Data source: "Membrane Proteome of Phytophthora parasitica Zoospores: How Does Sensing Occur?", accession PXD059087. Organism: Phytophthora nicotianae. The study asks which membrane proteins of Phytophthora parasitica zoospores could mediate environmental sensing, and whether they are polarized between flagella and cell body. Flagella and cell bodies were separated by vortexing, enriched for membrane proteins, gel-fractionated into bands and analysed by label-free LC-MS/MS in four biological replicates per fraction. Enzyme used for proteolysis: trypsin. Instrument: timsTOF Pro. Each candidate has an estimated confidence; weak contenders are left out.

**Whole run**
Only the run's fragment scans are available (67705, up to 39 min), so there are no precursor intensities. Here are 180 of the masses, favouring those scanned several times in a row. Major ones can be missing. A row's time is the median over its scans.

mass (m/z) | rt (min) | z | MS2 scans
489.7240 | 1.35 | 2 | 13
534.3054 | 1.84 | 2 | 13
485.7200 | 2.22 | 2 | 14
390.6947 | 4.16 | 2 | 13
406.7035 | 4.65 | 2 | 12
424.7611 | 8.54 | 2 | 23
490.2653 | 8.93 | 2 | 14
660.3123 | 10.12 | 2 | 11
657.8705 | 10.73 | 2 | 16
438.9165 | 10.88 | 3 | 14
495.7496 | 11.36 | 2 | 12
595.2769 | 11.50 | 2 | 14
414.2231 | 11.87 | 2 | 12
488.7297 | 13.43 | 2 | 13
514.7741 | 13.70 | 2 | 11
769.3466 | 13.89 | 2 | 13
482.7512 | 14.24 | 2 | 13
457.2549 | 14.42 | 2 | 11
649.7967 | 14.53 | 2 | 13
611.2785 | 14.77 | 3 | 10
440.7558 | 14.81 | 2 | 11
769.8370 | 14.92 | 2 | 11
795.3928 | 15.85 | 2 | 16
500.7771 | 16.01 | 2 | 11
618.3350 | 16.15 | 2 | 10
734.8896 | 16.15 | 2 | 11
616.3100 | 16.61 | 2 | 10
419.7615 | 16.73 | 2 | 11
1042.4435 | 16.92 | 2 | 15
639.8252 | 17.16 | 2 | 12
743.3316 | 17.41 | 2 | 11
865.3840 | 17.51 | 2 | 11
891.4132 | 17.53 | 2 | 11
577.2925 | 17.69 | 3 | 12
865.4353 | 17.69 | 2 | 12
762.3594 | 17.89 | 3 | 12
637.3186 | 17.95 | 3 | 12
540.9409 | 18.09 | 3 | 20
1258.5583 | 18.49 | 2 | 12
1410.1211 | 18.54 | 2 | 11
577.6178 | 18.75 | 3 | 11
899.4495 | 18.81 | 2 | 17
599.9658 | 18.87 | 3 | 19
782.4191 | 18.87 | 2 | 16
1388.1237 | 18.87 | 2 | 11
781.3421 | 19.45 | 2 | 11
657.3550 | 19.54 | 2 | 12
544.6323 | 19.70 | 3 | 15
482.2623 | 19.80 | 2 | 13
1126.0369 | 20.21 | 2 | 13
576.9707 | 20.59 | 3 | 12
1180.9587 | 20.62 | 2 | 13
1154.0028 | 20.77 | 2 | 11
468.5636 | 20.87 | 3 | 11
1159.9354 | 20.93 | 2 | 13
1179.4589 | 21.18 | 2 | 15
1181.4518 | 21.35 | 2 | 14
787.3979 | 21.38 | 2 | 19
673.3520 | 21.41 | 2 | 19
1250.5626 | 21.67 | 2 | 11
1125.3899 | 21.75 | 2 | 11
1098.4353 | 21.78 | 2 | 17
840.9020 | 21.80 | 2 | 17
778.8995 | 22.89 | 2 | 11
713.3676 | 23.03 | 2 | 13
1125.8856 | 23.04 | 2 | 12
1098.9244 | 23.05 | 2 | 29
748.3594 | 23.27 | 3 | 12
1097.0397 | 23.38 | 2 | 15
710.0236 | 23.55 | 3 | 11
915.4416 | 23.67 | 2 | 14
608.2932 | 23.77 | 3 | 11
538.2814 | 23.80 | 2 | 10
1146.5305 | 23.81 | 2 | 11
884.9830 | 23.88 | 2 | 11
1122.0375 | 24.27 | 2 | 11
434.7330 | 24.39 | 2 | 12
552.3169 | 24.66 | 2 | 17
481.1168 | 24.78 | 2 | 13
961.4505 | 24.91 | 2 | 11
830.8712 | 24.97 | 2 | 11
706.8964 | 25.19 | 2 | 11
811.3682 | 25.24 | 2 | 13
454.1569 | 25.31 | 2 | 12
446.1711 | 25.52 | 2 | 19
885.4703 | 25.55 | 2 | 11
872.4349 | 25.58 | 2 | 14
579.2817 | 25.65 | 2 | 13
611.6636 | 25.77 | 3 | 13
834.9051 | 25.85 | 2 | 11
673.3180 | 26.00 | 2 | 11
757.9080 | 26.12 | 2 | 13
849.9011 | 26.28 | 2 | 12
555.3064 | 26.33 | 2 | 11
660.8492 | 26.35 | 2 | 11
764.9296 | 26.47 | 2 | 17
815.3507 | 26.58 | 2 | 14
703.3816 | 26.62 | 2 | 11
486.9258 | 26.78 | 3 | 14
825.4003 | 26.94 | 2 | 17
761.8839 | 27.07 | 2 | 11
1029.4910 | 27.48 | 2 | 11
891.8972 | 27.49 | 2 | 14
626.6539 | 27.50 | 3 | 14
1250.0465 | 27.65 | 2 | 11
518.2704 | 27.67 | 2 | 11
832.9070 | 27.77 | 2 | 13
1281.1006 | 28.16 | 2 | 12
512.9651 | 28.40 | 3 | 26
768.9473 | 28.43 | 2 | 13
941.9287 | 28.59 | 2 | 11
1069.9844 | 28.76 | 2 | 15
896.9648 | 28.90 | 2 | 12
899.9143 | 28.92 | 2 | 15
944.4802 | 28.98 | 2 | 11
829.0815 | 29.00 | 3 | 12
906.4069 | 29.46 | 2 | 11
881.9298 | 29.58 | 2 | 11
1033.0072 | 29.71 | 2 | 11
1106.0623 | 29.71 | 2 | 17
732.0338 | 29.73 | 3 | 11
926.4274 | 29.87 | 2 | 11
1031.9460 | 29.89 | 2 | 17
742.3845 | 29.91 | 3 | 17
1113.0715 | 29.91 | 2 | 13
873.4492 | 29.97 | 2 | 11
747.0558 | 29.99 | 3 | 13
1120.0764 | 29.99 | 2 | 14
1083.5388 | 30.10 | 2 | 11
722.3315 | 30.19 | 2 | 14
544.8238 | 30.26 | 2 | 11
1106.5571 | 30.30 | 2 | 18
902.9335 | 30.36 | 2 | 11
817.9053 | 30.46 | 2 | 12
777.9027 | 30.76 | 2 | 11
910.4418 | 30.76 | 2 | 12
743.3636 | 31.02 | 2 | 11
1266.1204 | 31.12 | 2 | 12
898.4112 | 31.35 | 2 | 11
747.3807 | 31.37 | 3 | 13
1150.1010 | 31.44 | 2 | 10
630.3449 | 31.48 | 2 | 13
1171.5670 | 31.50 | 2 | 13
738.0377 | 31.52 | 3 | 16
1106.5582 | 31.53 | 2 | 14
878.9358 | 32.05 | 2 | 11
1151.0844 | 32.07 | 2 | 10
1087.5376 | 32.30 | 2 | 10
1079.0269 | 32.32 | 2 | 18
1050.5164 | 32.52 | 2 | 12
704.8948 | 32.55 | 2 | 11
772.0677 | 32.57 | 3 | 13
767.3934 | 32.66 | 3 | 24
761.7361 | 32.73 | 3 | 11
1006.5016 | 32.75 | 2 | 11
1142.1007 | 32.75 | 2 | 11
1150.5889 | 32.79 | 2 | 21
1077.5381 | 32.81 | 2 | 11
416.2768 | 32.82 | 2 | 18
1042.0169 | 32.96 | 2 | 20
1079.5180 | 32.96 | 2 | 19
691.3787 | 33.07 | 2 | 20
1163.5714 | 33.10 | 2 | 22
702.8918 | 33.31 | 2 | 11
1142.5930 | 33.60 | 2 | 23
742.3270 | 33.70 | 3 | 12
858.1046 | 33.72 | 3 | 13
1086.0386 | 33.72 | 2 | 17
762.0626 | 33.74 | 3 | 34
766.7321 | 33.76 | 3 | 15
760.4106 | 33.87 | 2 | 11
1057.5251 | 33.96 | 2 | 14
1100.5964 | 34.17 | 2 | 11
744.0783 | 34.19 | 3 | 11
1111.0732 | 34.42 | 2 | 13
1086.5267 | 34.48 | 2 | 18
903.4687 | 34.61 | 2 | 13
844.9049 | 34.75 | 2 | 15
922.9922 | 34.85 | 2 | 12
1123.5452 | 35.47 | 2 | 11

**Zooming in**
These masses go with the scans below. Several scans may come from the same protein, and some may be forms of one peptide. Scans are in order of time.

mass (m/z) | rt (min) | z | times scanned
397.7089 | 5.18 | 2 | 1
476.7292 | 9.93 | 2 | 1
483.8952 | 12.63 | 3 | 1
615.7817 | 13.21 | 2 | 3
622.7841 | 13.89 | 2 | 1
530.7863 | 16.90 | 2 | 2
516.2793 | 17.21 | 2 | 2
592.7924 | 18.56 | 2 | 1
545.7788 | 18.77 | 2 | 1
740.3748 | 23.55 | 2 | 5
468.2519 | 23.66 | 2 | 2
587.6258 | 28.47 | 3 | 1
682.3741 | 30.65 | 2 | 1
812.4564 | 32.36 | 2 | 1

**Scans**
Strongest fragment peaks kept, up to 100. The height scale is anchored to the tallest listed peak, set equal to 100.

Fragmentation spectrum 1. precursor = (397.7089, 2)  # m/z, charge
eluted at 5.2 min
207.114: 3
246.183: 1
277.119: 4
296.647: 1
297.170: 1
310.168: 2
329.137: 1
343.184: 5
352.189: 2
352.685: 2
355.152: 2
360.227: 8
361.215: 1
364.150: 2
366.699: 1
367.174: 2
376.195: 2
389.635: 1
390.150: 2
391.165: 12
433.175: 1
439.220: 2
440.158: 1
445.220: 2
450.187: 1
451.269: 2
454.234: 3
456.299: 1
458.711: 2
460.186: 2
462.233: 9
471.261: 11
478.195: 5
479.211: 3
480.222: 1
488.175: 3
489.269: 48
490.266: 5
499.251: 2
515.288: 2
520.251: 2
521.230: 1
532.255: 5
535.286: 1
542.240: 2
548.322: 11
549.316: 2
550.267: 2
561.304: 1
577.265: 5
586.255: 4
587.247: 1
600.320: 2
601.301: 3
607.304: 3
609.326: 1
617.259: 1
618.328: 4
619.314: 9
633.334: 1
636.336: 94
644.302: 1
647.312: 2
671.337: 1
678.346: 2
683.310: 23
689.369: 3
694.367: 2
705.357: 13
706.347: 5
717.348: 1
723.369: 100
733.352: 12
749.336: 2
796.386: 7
Putative peptide: ASFENVK
Conf.: 0.90
Other contenders: none found
From: Uncharacterized protein (L914_02427, W2P055)
Explained peaks: 246.183 is y(2) | 277.119 is internal-FE | 360.227 is y(3) | 364.150 is internal-SFE | 391.165 is internal-FEN | 471.261 is y(4)-H2O | 478.195 is internal-SFEN | 489.269 is y(4) | 618.328 is y(5)-H2O | 619.314 is y(5)-NH3 | 636.336 is y(5) | 705.357 is y(6)-H2O | 706.347 is y(6)-NH3 | 723.369 is y(6)

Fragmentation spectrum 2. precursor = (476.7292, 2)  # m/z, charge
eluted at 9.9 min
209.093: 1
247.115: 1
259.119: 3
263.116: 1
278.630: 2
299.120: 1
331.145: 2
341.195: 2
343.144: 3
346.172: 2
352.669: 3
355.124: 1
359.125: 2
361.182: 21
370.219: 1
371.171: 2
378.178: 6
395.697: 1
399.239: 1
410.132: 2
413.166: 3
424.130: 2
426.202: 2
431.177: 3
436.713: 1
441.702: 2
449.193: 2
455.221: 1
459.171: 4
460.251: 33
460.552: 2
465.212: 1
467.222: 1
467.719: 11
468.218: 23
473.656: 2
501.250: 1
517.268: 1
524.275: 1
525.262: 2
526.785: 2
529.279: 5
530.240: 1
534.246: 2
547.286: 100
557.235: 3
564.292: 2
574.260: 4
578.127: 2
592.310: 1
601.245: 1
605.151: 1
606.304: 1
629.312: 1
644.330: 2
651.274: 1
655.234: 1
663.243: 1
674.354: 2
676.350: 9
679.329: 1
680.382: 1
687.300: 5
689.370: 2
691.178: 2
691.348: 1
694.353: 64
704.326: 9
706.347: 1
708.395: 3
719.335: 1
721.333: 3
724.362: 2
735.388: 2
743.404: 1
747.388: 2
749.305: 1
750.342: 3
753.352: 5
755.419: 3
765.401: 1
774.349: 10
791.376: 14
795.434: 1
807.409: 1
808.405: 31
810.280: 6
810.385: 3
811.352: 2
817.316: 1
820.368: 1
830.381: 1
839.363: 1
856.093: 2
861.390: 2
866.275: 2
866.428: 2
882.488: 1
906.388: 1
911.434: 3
Putative peptide: GSNFSVGER
Conf.: 0.95
Other contenders: none found
From: ATP-binding Cassette (ABC) Superfamily (AM587_10014301, A0A0W8BXL8)
Explained peaks: 361.182 is y(3) | 395.697 is y(7)-H2O^2+ | 460.251 is y(4) | 467.719 is p-H2O^2+ | 468.218 is p-NH3^2+ | 529.279 is y(5)-H2O | 547.286 is y(5) | 574.260 is b(6)-H2O | 676.350 is y(6)-H2O | 694.353 is y(6) | 791.376 is y(7)-NH3 | 808.405 is y(7)

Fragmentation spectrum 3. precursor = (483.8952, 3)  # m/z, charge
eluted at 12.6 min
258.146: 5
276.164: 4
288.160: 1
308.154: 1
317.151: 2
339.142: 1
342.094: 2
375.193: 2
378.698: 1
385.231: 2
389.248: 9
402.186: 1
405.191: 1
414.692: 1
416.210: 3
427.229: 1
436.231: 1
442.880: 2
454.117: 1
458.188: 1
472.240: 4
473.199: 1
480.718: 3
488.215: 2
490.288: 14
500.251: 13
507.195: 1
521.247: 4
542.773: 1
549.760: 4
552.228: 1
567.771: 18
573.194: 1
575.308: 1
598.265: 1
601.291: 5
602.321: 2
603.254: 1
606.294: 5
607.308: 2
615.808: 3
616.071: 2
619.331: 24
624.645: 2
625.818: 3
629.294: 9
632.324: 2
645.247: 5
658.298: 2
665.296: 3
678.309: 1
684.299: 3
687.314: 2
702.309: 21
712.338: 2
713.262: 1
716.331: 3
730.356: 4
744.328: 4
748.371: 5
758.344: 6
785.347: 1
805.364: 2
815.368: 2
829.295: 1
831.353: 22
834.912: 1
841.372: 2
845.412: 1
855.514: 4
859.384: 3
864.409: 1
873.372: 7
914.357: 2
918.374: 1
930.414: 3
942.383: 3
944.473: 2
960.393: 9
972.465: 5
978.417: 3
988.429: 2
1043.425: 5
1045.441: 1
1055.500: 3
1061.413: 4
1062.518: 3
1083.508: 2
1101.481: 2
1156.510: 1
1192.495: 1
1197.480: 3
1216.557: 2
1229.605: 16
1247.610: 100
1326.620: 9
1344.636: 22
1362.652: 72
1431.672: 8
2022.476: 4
Putative peptide: SDLRDDEETLEK
Conf.: 0.99
Other contenders: none found
From: Uncharacterized protein (L914_02427, W2P055)
Explained peaks: 258.146 is y(2)-H2O | 288.160 is a(3) | 480.718 is y(8)-H2O^2+ | 490.288 is y(4) | 500.251 is internal-DLRD | 567.771 is y(9)^2+ | 615.808 is y(10)-NH3^2+ | 619.331 is y(5) | 684.299 is b(6)-H2O | 702.309 is b(6) | 730.356 is y(6)-H2O | 748.371 is y(6) | 831.353 is b(7) | 942.383 is b(8)-H2O | 960.393 is b(8) | 978.417 is y(8) | 1043.425 is b(9)-H2O | 1156.510 is b(10)-H2O | 1229.605 is y(10)-H2O | 1247.610 is y(10) | 1344.636 is y(11)-H2O | 1362.652 is y(11)

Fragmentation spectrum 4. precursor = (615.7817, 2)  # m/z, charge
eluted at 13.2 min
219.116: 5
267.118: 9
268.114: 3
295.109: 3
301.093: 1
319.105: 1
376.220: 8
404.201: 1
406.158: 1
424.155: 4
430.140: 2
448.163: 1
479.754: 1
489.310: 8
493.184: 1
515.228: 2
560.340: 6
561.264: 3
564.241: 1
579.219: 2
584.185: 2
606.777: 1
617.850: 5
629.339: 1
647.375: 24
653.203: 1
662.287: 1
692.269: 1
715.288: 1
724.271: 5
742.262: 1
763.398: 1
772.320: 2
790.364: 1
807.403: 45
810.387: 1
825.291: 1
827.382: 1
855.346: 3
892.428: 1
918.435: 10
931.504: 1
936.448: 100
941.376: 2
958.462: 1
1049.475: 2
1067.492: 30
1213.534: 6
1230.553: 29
Putative peptide: YMEC[Carbamidomethyl]SALTQK
Conf.: 0.99
Other contenders: none found
From: Uncharacterized protein (L914_02427, W2P055)
Explained peaks: 267.118 is a(2) | 295.109 is b(2) | 319.105 is internal-C[Carbamidomethyl]SA | 376.220 is y(3) | 404.201 is y(7)^2+ | 424.155 is b(3) | 489.310 is y(4) | 560.340 is y(5) | 584.185 is b(4) | 606.777 is p-H2O^2+ | 647.375 is y(6) | 653.203 is b(5)-H2O | 742.262 is b(6) | 790.364 is y(7)-NH3 | 807.403 is y(7) | 855.346 is b(7) | 918.435 is y(8)-H2O | 936.448 is y(8) | 1049.475 is y(9)-H2O | 1067.492 is y(9) | 1230.553 is p

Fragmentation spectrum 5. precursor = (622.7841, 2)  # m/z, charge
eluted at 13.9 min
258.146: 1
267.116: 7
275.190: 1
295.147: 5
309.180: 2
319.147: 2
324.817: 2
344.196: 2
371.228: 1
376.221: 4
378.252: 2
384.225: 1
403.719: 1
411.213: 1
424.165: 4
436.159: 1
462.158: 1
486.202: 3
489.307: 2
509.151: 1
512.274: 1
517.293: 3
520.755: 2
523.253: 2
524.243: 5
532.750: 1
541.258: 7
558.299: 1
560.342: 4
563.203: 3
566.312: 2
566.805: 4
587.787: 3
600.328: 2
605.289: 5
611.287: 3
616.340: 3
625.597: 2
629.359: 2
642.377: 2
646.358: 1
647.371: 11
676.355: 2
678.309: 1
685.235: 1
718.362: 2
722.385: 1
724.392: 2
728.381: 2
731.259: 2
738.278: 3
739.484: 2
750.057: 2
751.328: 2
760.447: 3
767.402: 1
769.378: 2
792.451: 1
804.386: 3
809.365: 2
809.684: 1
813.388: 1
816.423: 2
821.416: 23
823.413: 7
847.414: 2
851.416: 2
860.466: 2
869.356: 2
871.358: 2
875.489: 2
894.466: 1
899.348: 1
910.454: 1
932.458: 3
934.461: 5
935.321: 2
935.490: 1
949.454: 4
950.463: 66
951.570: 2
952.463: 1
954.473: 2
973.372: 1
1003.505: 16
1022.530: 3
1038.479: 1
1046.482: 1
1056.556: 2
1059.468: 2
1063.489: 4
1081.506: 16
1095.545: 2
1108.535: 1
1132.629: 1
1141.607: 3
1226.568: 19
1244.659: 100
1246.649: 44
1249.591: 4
Against scan 4, the neutral mass is about 14.00 Da heavier. Shared peaks include scan 4's y(3), y(4), y(5) and y(6). Shifted by that mass, divided by the ion's charge: that scan's b(7) to 869.356, y(7) to 821.416, y(7)^2+ to 411.213, y(8) to 950.463, y(9) to 1081.506.
Putative peptide: YMEC[Propionamide]SALTQK
Conf.: 0.90
Other contenders: none found
From: Uncharacterized protein (L914_02427, W2P055)
Explained peaks: 258.146 is y(2)-NH3 | 267.116 is a(2) | 376.221 is y(3) | 411.213 is y(7)^2+ | 489.307 is y(4) | 532.750 is y(9)-NH3^2+ | 541.258 is y(9)^2+ | 560.342 is y(5) | 629.359 is y(6)-H2O | 647.371 is y(6) | 685.235 is b(5) | 804.386 is y(7)-NH3 | 821.416 is y(7) | 869.356 is b(7) | 932.458 is y(8)-H2O | 950.463 is y(8) | 1063.489 is y(9)-H2O | 1081.506 is y(9)

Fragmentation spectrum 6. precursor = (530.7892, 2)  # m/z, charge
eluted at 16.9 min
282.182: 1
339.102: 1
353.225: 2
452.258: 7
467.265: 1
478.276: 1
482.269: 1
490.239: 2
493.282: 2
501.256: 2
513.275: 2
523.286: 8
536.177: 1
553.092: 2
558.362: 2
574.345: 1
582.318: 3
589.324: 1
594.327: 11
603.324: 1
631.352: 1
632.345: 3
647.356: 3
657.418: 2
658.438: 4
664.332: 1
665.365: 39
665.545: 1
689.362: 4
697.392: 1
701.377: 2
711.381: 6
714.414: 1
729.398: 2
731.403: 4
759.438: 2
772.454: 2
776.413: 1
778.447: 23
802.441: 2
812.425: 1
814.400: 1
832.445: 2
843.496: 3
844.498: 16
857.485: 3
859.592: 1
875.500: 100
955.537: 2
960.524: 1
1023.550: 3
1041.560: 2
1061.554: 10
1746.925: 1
Putative peptide: GQPLAAAGTFK
Conf.: 0.90
Other contenders: none found
From: C2 domain-containing protein (L915_14667, W2G8V8)
Explained peaks: 282.182 is internal-PLA | 452.258 is y(4) | 467.265 is b(5) | 493.282 is y(10)-H2O^2+ | 523.286 is y(5) | 594.327 is y(6) | 647.356 is y(7)-H2O | 665.365 is y(7) | 778.447 is y(8) | 857.485 is y(9)-H2O | 875.500 is y(9)

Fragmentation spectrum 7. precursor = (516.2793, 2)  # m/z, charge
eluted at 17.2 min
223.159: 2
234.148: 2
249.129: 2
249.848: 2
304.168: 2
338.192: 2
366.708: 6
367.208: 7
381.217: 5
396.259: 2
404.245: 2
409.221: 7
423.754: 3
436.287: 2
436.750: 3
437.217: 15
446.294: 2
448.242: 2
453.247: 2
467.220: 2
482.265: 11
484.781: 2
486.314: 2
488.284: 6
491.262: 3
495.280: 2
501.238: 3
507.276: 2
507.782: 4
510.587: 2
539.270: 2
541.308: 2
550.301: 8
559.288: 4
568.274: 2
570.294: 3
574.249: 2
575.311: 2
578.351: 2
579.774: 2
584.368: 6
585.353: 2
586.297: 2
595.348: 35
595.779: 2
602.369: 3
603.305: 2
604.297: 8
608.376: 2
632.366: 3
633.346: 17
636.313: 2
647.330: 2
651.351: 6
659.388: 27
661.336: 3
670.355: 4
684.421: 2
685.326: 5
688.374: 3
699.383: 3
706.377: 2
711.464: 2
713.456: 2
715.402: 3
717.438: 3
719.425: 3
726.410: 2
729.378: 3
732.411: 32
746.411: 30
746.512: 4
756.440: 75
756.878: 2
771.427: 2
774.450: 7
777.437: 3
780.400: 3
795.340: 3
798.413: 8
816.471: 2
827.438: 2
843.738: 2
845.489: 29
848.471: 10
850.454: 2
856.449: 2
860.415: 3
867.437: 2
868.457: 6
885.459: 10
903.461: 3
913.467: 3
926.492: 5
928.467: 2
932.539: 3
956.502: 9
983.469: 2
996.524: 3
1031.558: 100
Putative peptide: GELHLTFSK
Conf.: 0.99
Other contenders: none found
From: C2 domain-containing protein (L915_14667, W2G8V8)
Explained peaks: 234.148 is y(2) | 366.708 is y(6)^2+ | 381.217 is y(3) | 409.221 is a(4) | 437.217 is b(4) | 482.265 is y(4) | 507.276 is p-H2O^2+ | 550.301 is b(5) | 595.348 is y(5) | 633.346 is b(6)-H2O | 651.351 is b(6) | 732.411 is y(6) | 780.400 is b(7)-H2O | 798.413 is b(7) | 845.489 is y(7) | 867.437 is b(8)-H2O | 885.459 is b(8) | 1031.558 is p

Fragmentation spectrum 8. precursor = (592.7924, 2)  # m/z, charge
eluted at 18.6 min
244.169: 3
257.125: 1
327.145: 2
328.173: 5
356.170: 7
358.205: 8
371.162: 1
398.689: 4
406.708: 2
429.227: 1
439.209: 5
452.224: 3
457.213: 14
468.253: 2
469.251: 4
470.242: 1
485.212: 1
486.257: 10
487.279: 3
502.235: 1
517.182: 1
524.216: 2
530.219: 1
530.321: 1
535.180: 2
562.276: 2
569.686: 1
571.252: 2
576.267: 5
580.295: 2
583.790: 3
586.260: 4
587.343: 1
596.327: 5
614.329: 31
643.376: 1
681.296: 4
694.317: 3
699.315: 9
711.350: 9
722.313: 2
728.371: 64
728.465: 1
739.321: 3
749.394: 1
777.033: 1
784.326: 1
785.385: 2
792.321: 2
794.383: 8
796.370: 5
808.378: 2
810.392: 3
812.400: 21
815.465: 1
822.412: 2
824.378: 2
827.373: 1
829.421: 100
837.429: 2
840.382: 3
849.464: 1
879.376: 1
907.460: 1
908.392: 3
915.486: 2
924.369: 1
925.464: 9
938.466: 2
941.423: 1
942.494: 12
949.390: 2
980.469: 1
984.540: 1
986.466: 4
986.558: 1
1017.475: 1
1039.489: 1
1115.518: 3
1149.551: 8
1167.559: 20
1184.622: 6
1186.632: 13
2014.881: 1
Putative peptide: C[Pyro-carbamidomethyl]VITNQQNPK
Conf.: 0.75
Other contenders: another sequence or form [0.25]
From: Uncharacterized protein (L914_02427, W2P055), if the peptide is right
Explained peaks: 244.169 is y(2) | 257.125 is internal-QQ | 328.173 is a(3) | 356.170 is b(3) | 358.205 is y(3) | 439.209 is b(4)-H2O | 457.213 is b(4) | 485.212 is internal-NQQN | 571.252 is b(5) | 583.790 is p-H2O^2+ | 614.329 is y(5) | 681.296 is b(6)-H2O | 699.315 is b(6) | 711.350 is y(6)-NH3 | 728.371 is y(6) | 812.400 is y(7)-NH3 | 827.373 is b(7) | 829.421 is y(7) | 925.464 is y(8)-NH3 | 941.423 is b(8) | 942.494 is y(8)

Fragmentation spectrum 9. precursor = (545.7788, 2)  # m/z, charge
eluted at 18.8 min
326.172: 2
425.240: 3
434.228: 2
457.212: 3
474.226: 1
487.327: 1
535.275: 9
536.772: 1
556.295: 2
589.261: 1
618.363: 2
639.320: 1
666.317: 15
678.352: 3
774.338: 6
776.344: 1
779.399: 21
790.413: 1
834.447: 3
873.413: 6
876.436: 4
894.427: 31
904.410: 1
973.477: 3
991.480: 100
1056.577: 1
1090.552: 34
Putative peptide: VPDLMTTDAK
Conf.: 0.99
Other contenders: none found
From: C2 domain-containing protein (L915_14667, W2G8V8)
Explained peaks: 326.172 is internal-PDL | 425.240 is b(4) | 434.228 is y(4) | 457.212 is internal-PDLM | 535.275 is y(5) | 536.772 is p-H2O^2+ | 639.320 is b(6)-H2O | 666.317 is y(6) | 779.399 is y(7) | 873.413 is b(8) | 894.427 is y(8) | 973.477 is y(9)-H2O | 991.480 is y(9) | 1090.552 is p

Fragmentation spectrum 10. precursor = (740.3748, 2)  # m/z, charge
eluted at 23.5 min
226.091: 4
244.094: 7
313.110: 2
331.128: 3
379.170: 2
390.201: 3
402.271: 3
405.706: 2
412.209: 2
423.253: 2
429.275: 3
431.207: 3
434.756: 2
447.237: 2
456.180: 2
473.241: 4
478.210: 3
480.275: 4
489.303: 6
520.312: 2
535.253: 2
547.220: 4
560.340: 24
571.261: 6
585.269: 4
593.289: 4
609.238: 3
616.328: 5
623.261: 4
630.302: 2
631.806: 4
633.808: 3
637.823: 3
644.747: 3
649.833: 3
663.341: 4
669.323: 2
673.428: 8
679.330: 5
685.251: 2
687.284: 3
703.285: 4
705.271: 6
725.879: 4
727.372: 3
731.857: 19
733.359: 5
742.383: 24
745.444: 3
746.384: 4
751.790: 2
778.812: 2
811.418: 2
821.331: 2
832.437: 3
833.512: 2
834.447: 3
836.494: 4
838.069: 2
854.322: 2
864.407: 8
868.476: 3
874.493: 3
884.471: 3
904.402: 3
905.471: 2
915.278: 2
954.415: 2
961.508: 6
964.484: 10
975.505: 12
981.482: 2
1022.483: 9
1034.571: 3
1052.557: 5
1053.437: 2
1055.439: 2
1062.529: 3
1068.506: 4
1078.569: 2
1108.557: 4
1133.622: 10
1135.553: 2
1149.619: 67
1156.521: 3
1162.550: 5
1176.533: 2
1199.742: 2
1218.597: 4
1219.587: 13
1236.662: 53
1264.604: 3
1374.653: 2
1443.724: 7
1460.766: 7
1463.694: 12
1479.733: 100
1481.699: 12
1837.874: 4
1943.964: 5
Putative peptide: NESPSEYIGTAAIK
Conf.: 0.99
Other contenders: none found
From: C2 domain-containing protein (L915_14667, W2G8V8)
Explained peaks: 244.094 is b(2) | 313.110 is b(3)-H2O | 331.128 is b(3) | 402.271 is y(4) | 560.340 is y(6) | 673.428 is y(7) | 731.857 is p-NH3^2+ | 836.494 is y(8) | 1034.571 is y(10)-H2O | 1052.557 is y(10) | 1149.619 is y(11) | 1236.662 is y(12) | 1479.733 is p

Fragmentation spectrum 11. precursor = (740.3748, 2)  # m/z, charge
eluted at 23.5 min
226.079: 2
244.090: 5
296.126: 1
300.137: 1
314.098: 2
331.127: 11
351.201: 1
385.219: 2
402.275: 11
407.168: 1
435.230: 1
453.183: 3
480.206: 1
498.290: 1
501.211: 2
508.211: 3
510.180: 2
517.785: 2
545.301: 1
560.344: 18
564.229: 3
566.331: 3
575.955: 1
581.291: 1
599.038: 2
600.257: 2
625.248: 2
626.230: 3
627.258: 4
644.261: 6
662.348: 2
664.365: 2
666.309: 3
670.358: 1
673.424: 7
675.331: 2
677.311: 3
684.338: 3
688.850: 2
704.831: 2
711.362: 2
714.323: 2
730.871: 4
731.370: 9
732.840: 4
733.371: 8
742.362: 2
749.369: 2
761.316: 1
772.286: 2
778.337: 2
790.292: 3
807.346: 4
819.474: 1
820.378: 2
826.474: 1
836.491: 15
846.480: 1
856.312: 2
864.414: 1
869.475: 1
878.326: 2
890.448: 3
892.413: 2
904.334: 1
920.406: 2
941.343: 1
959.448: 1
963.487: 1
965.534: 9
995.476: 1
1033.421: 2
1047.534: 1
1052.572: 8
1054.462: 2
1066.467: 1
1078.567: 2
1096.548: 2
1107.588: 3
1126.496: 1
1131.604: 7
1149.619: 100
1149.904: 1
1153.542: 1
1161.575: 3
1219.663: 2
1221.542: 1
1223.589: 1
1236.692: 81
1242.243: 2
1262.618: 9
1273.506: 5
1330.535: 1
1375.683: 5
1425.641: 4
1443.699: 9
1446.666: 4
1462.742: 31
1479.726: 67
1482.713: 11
The same precursor as scan 10 and at about the same time. Recurring here: scan 10's b(2), b(3), y(4), y(6), y(7), y(8), y(10) and y(11).
Putative peptide: NESPSEYIGTAAIK
Conf.: 0.99
Other contenders: none found
From: C2 domain-containing protein (L915_14667, W2G8V8)
Explained peaks: 226.079 is b(2)-H2O | 244.090 is b(2) | 314.098 is b(3)-NH3 | 331.127 is b(3) | 402.275 is y(4) | 435.230 is internal-YIGT | 517.785 is y(10)-H2O^2+ | 560.344 is y(6) | 644.261 is b(6) | 673.424 is y(7) | 731.370 is p-H2O^2+ | 790.292 is b(7)-NH3 | 819.474 is y(8)-NH3 | 836.491 is y(8) | 892.413 is a(8) | 920.406 is b(8) | 965.534 is y(9) | 1052.572 is y(10) | 1131.604 is y(11)-H2O | 1149.619 is y(11)

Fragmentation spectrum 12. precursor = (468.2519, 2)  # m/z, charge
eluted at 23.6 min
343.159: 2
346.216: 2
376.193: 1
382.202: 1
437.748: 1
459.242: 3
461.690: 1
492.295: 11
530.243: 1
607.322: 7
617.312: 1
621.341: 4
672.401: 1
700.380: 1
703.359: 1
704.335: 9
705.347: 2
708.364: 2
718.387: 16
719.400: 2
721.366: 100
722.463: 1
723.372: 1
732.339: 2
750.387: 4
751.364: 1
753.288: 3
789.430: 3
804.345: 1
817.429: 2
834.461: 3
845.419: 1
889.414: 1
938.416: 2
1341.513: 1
Putative peptide: TINDFLGR
Conf.: 0.99
Other contenders: none found
From: C2 domain-containing protein (L915_14667, W2G8V8)
Explained peaks: 343.159 is internal-IND | 459.242 is p-H2O^2+ | 492.295 is y(4) | 607.322 is y(5) | 703.359 is y(6)-H2O | 704.335 is y(6)-NH3 | 721.366 is y(6) | 817.429 is y(7)-NH3 | 834.461 is y(7)

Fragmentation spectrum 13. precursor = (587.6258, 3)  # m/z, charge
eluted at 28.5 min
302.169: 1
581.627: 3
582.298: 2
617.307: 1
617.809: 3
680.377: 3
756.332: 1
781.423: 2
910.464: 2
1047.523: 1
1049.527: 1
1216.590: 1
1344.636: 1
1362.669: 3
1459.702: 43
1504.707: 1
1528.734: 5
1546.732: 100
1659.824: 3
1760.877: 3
Putative peptide: TLSPEWHETFTLGSR
Conf.: 0.99
Other contenders: none found
From: C2 domain-containing protein (L915_14667, W2G8V8)
Explained peaks: 302.169 is b(3) | 581.627 is p-H2O^3+ | 617.307 is y(10)^2+ | 680.377 is y(6) | 781.423 is y(7) | 910.464 is y(8) | 1047.523 is y(9) | 1216.590 is y(10)-NH3 | 1344.636 is y(11)-H2O | 1362.669 is y(11) | 1459.702 is y(12) | 1528.734 is y(13)-H2O | 1546.732 is y(13) | 1659.824 is y(14) | 1760.877 is p

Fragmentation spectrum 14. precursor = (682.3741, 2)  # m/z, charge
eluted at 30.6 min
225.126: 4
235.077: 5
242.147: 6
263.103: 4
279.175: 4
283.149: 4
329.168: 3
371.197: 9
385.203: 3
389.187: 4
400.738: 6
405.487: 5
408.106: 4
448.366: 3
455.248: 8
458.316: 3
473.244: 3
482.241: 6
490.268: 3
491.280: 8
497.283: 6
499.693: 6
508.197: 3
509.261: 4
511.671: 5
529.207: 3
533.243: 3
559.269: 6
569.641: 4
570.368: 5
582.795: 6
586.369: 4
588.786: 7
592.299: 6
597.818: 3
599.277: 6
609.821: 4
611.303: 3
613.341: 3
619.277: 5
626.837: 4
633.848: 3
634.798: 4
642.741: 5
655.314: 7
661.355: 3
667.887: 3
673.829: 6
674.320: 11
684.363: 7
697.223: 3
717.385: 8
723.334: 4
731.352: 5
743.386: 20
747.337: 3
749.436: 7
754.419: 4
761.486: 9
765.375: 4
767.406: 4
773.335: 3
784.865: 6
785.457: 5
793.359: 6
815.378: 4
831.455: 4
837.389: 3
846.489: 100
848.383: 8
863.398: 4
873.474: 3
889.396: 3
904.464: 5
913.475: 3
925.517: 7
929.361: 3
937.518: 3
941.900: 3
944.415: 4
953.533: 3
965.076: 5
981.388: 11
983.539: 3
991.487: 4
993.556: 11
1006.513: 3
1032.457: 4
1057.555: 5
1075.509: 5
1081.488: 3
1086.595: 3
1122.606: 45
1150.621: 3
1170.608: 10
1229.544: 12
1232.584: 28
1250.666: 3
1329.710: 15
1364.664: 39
Putative peptide: LQEFPYQAVIR
Conf.: 0.99
Other contenders: none found
From: Uncharacterized protein (AM587_10012435, A0A0W8D8M8)
Explained peaks: 225.126 is b(2)-NH3 | 242.147 is b(2) | 371.197 is b(3) | 389.187 is internal-PYQ | 458.316 is y(4) | 497.283 is y(8)^2+ | 586.369 is y(5) | 749.436 is y(6) | 846.489 is y(7) | 993.556 is y(8) | 1122.606 is y(9) | 1250.666 is y(10)

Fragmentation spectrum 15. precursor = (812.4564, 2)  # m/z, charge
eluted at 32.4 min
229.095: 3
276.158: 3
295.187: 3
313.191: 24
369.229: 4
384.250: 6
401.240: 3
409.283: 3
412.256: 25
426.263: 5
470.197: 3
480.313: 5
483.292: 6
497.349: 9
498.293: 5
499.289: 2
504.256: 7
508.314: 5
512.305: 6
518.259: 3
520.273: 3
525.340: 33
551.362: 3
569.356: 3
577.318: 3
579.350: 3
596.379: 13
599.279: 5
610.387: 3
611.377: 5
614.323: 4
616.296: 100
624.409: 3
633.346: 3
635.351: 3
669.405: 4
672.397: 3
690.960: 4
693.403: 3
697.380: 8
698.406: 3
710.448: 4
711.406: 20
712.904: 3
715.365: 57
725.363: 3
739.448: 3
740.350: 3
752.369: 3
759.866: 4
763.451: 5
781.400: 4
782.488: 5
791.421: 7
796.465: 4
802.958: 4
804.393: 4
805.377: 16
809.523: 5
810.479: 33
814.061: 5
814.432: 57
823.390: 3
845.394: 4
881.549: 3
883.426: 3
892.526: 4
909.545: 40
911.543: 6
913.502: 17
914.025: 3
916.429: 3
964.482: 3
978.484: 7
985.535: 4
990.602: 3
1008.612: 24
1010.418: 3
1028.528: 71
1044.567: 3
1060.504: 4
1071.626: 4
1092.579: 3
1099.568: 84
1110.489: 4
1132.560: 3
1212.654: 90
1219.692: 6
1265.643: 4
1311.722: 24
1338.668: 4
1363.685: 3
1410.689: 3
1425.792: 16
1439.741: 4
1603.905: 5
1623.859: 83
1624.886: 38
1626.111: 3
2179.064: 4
Putative peptide: AQLVLADVVVPNEEK
Conf.: 0.99
Other contenders: none found
From: C2 domain-containing protein (L915_14667, W2G8V8)
Explained peaks: 276.158 is y(2) | 313.191 is b(3) | 412.256 is b(4) | 497.349 is a(5) | 508.314 is b(5)-NH3 | 525.340 is b(5) | 579.350 is b(6)-NH3 | 596.379 is b(6) | 616.296 is y(5) | 693.403 is b(7)-H2O | 711.406 is b(7) | 712.904 is y(13)^2+ | 715.365 is y(6) | 810.479 is b(8) | 814.432 is y(7) | 881.549 is a(9) | 892.526 is b(9)-NH3 | 909.545 is b(9) | 913.502 is y(8) | 990.602 is b(10)-H2O | 1008.612 is b(10) | 1028.528 is y(9) | 1099.568 is y(10) | 1212.654 is y(11) | 1311.722 is y(12)

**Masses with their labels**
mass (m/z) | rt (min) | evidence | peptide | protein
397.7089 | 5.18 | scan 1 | ASFENVK | Uncharacterized protein (W2P055)
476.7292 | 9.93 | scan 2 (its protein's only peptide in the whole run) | GSNFSVGER | ATP-binding Cassette (ABC) Superfamily (A0A0W8BXL8) (rests on one peptide)
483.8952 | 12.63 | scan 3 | SDLRDDEETLEK | Uncharacterized protein (W2P055)
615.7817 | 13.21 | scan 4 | YMEC[Carbamidomethyl]SALTQK | Uncharacterized protein (W2P055)
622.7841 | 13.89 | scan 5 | YMEC[Propionamide]SALTQK | Uncharacterized protein (W2P055)
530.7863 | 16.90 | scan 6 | GQPLAAAGTFK | C2 domain-containing protein (W2G8V8)
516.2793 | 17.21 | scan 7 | GELHLTFSK | C2 domain-containing protein (W2G8V8)
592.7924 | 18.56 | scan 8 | C[Pyro-carbamidomethyl]VITNQQNPK (uncertain) | Uncharacterized protein (W2P055), if the peptide is right
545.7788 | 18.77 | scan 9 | VPDLMTTDAK | C2 domain-containing protein (W2G8V8)
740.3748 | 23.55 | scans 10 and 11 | NESPSEYIGTAAIK | C2 domain-containing protein (W2G8V8)
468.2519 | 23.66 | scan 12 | TINDFLGR | C2 domain-containing protein (W2G8V8)
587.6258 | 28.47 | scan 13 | TLSPEWHETFTLGSR | C2 domain-containing protein (W2G8V8)
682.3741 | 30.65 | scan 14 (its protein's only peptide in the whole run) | LQEFPYQAVIR | Uncharacterized protein (A0A0W8D8M8) (rests on one peptide)
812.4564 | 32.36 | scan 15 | AQLVLADVVVPNEEK | C2 domain-containing protein (W2G8V8)

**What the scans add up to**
- Scans 1, 3, 4 and 5: 3 peptides of Uncharacterized protein (L914_02427, W2P055). These scans cover residues 91-97, 120-131 and 157-166 of its 198 residues. Scan 8 may belong here too.
- Scans 6, 7, 9, 10, 11, 12, 13 and 15: 7 peptides of C2 domain-containing protein (L915_14667, W2G8V8). These scans cover residues 50-60, 67-81, 133-151, 239-261 and 791-804 of its 881 residues.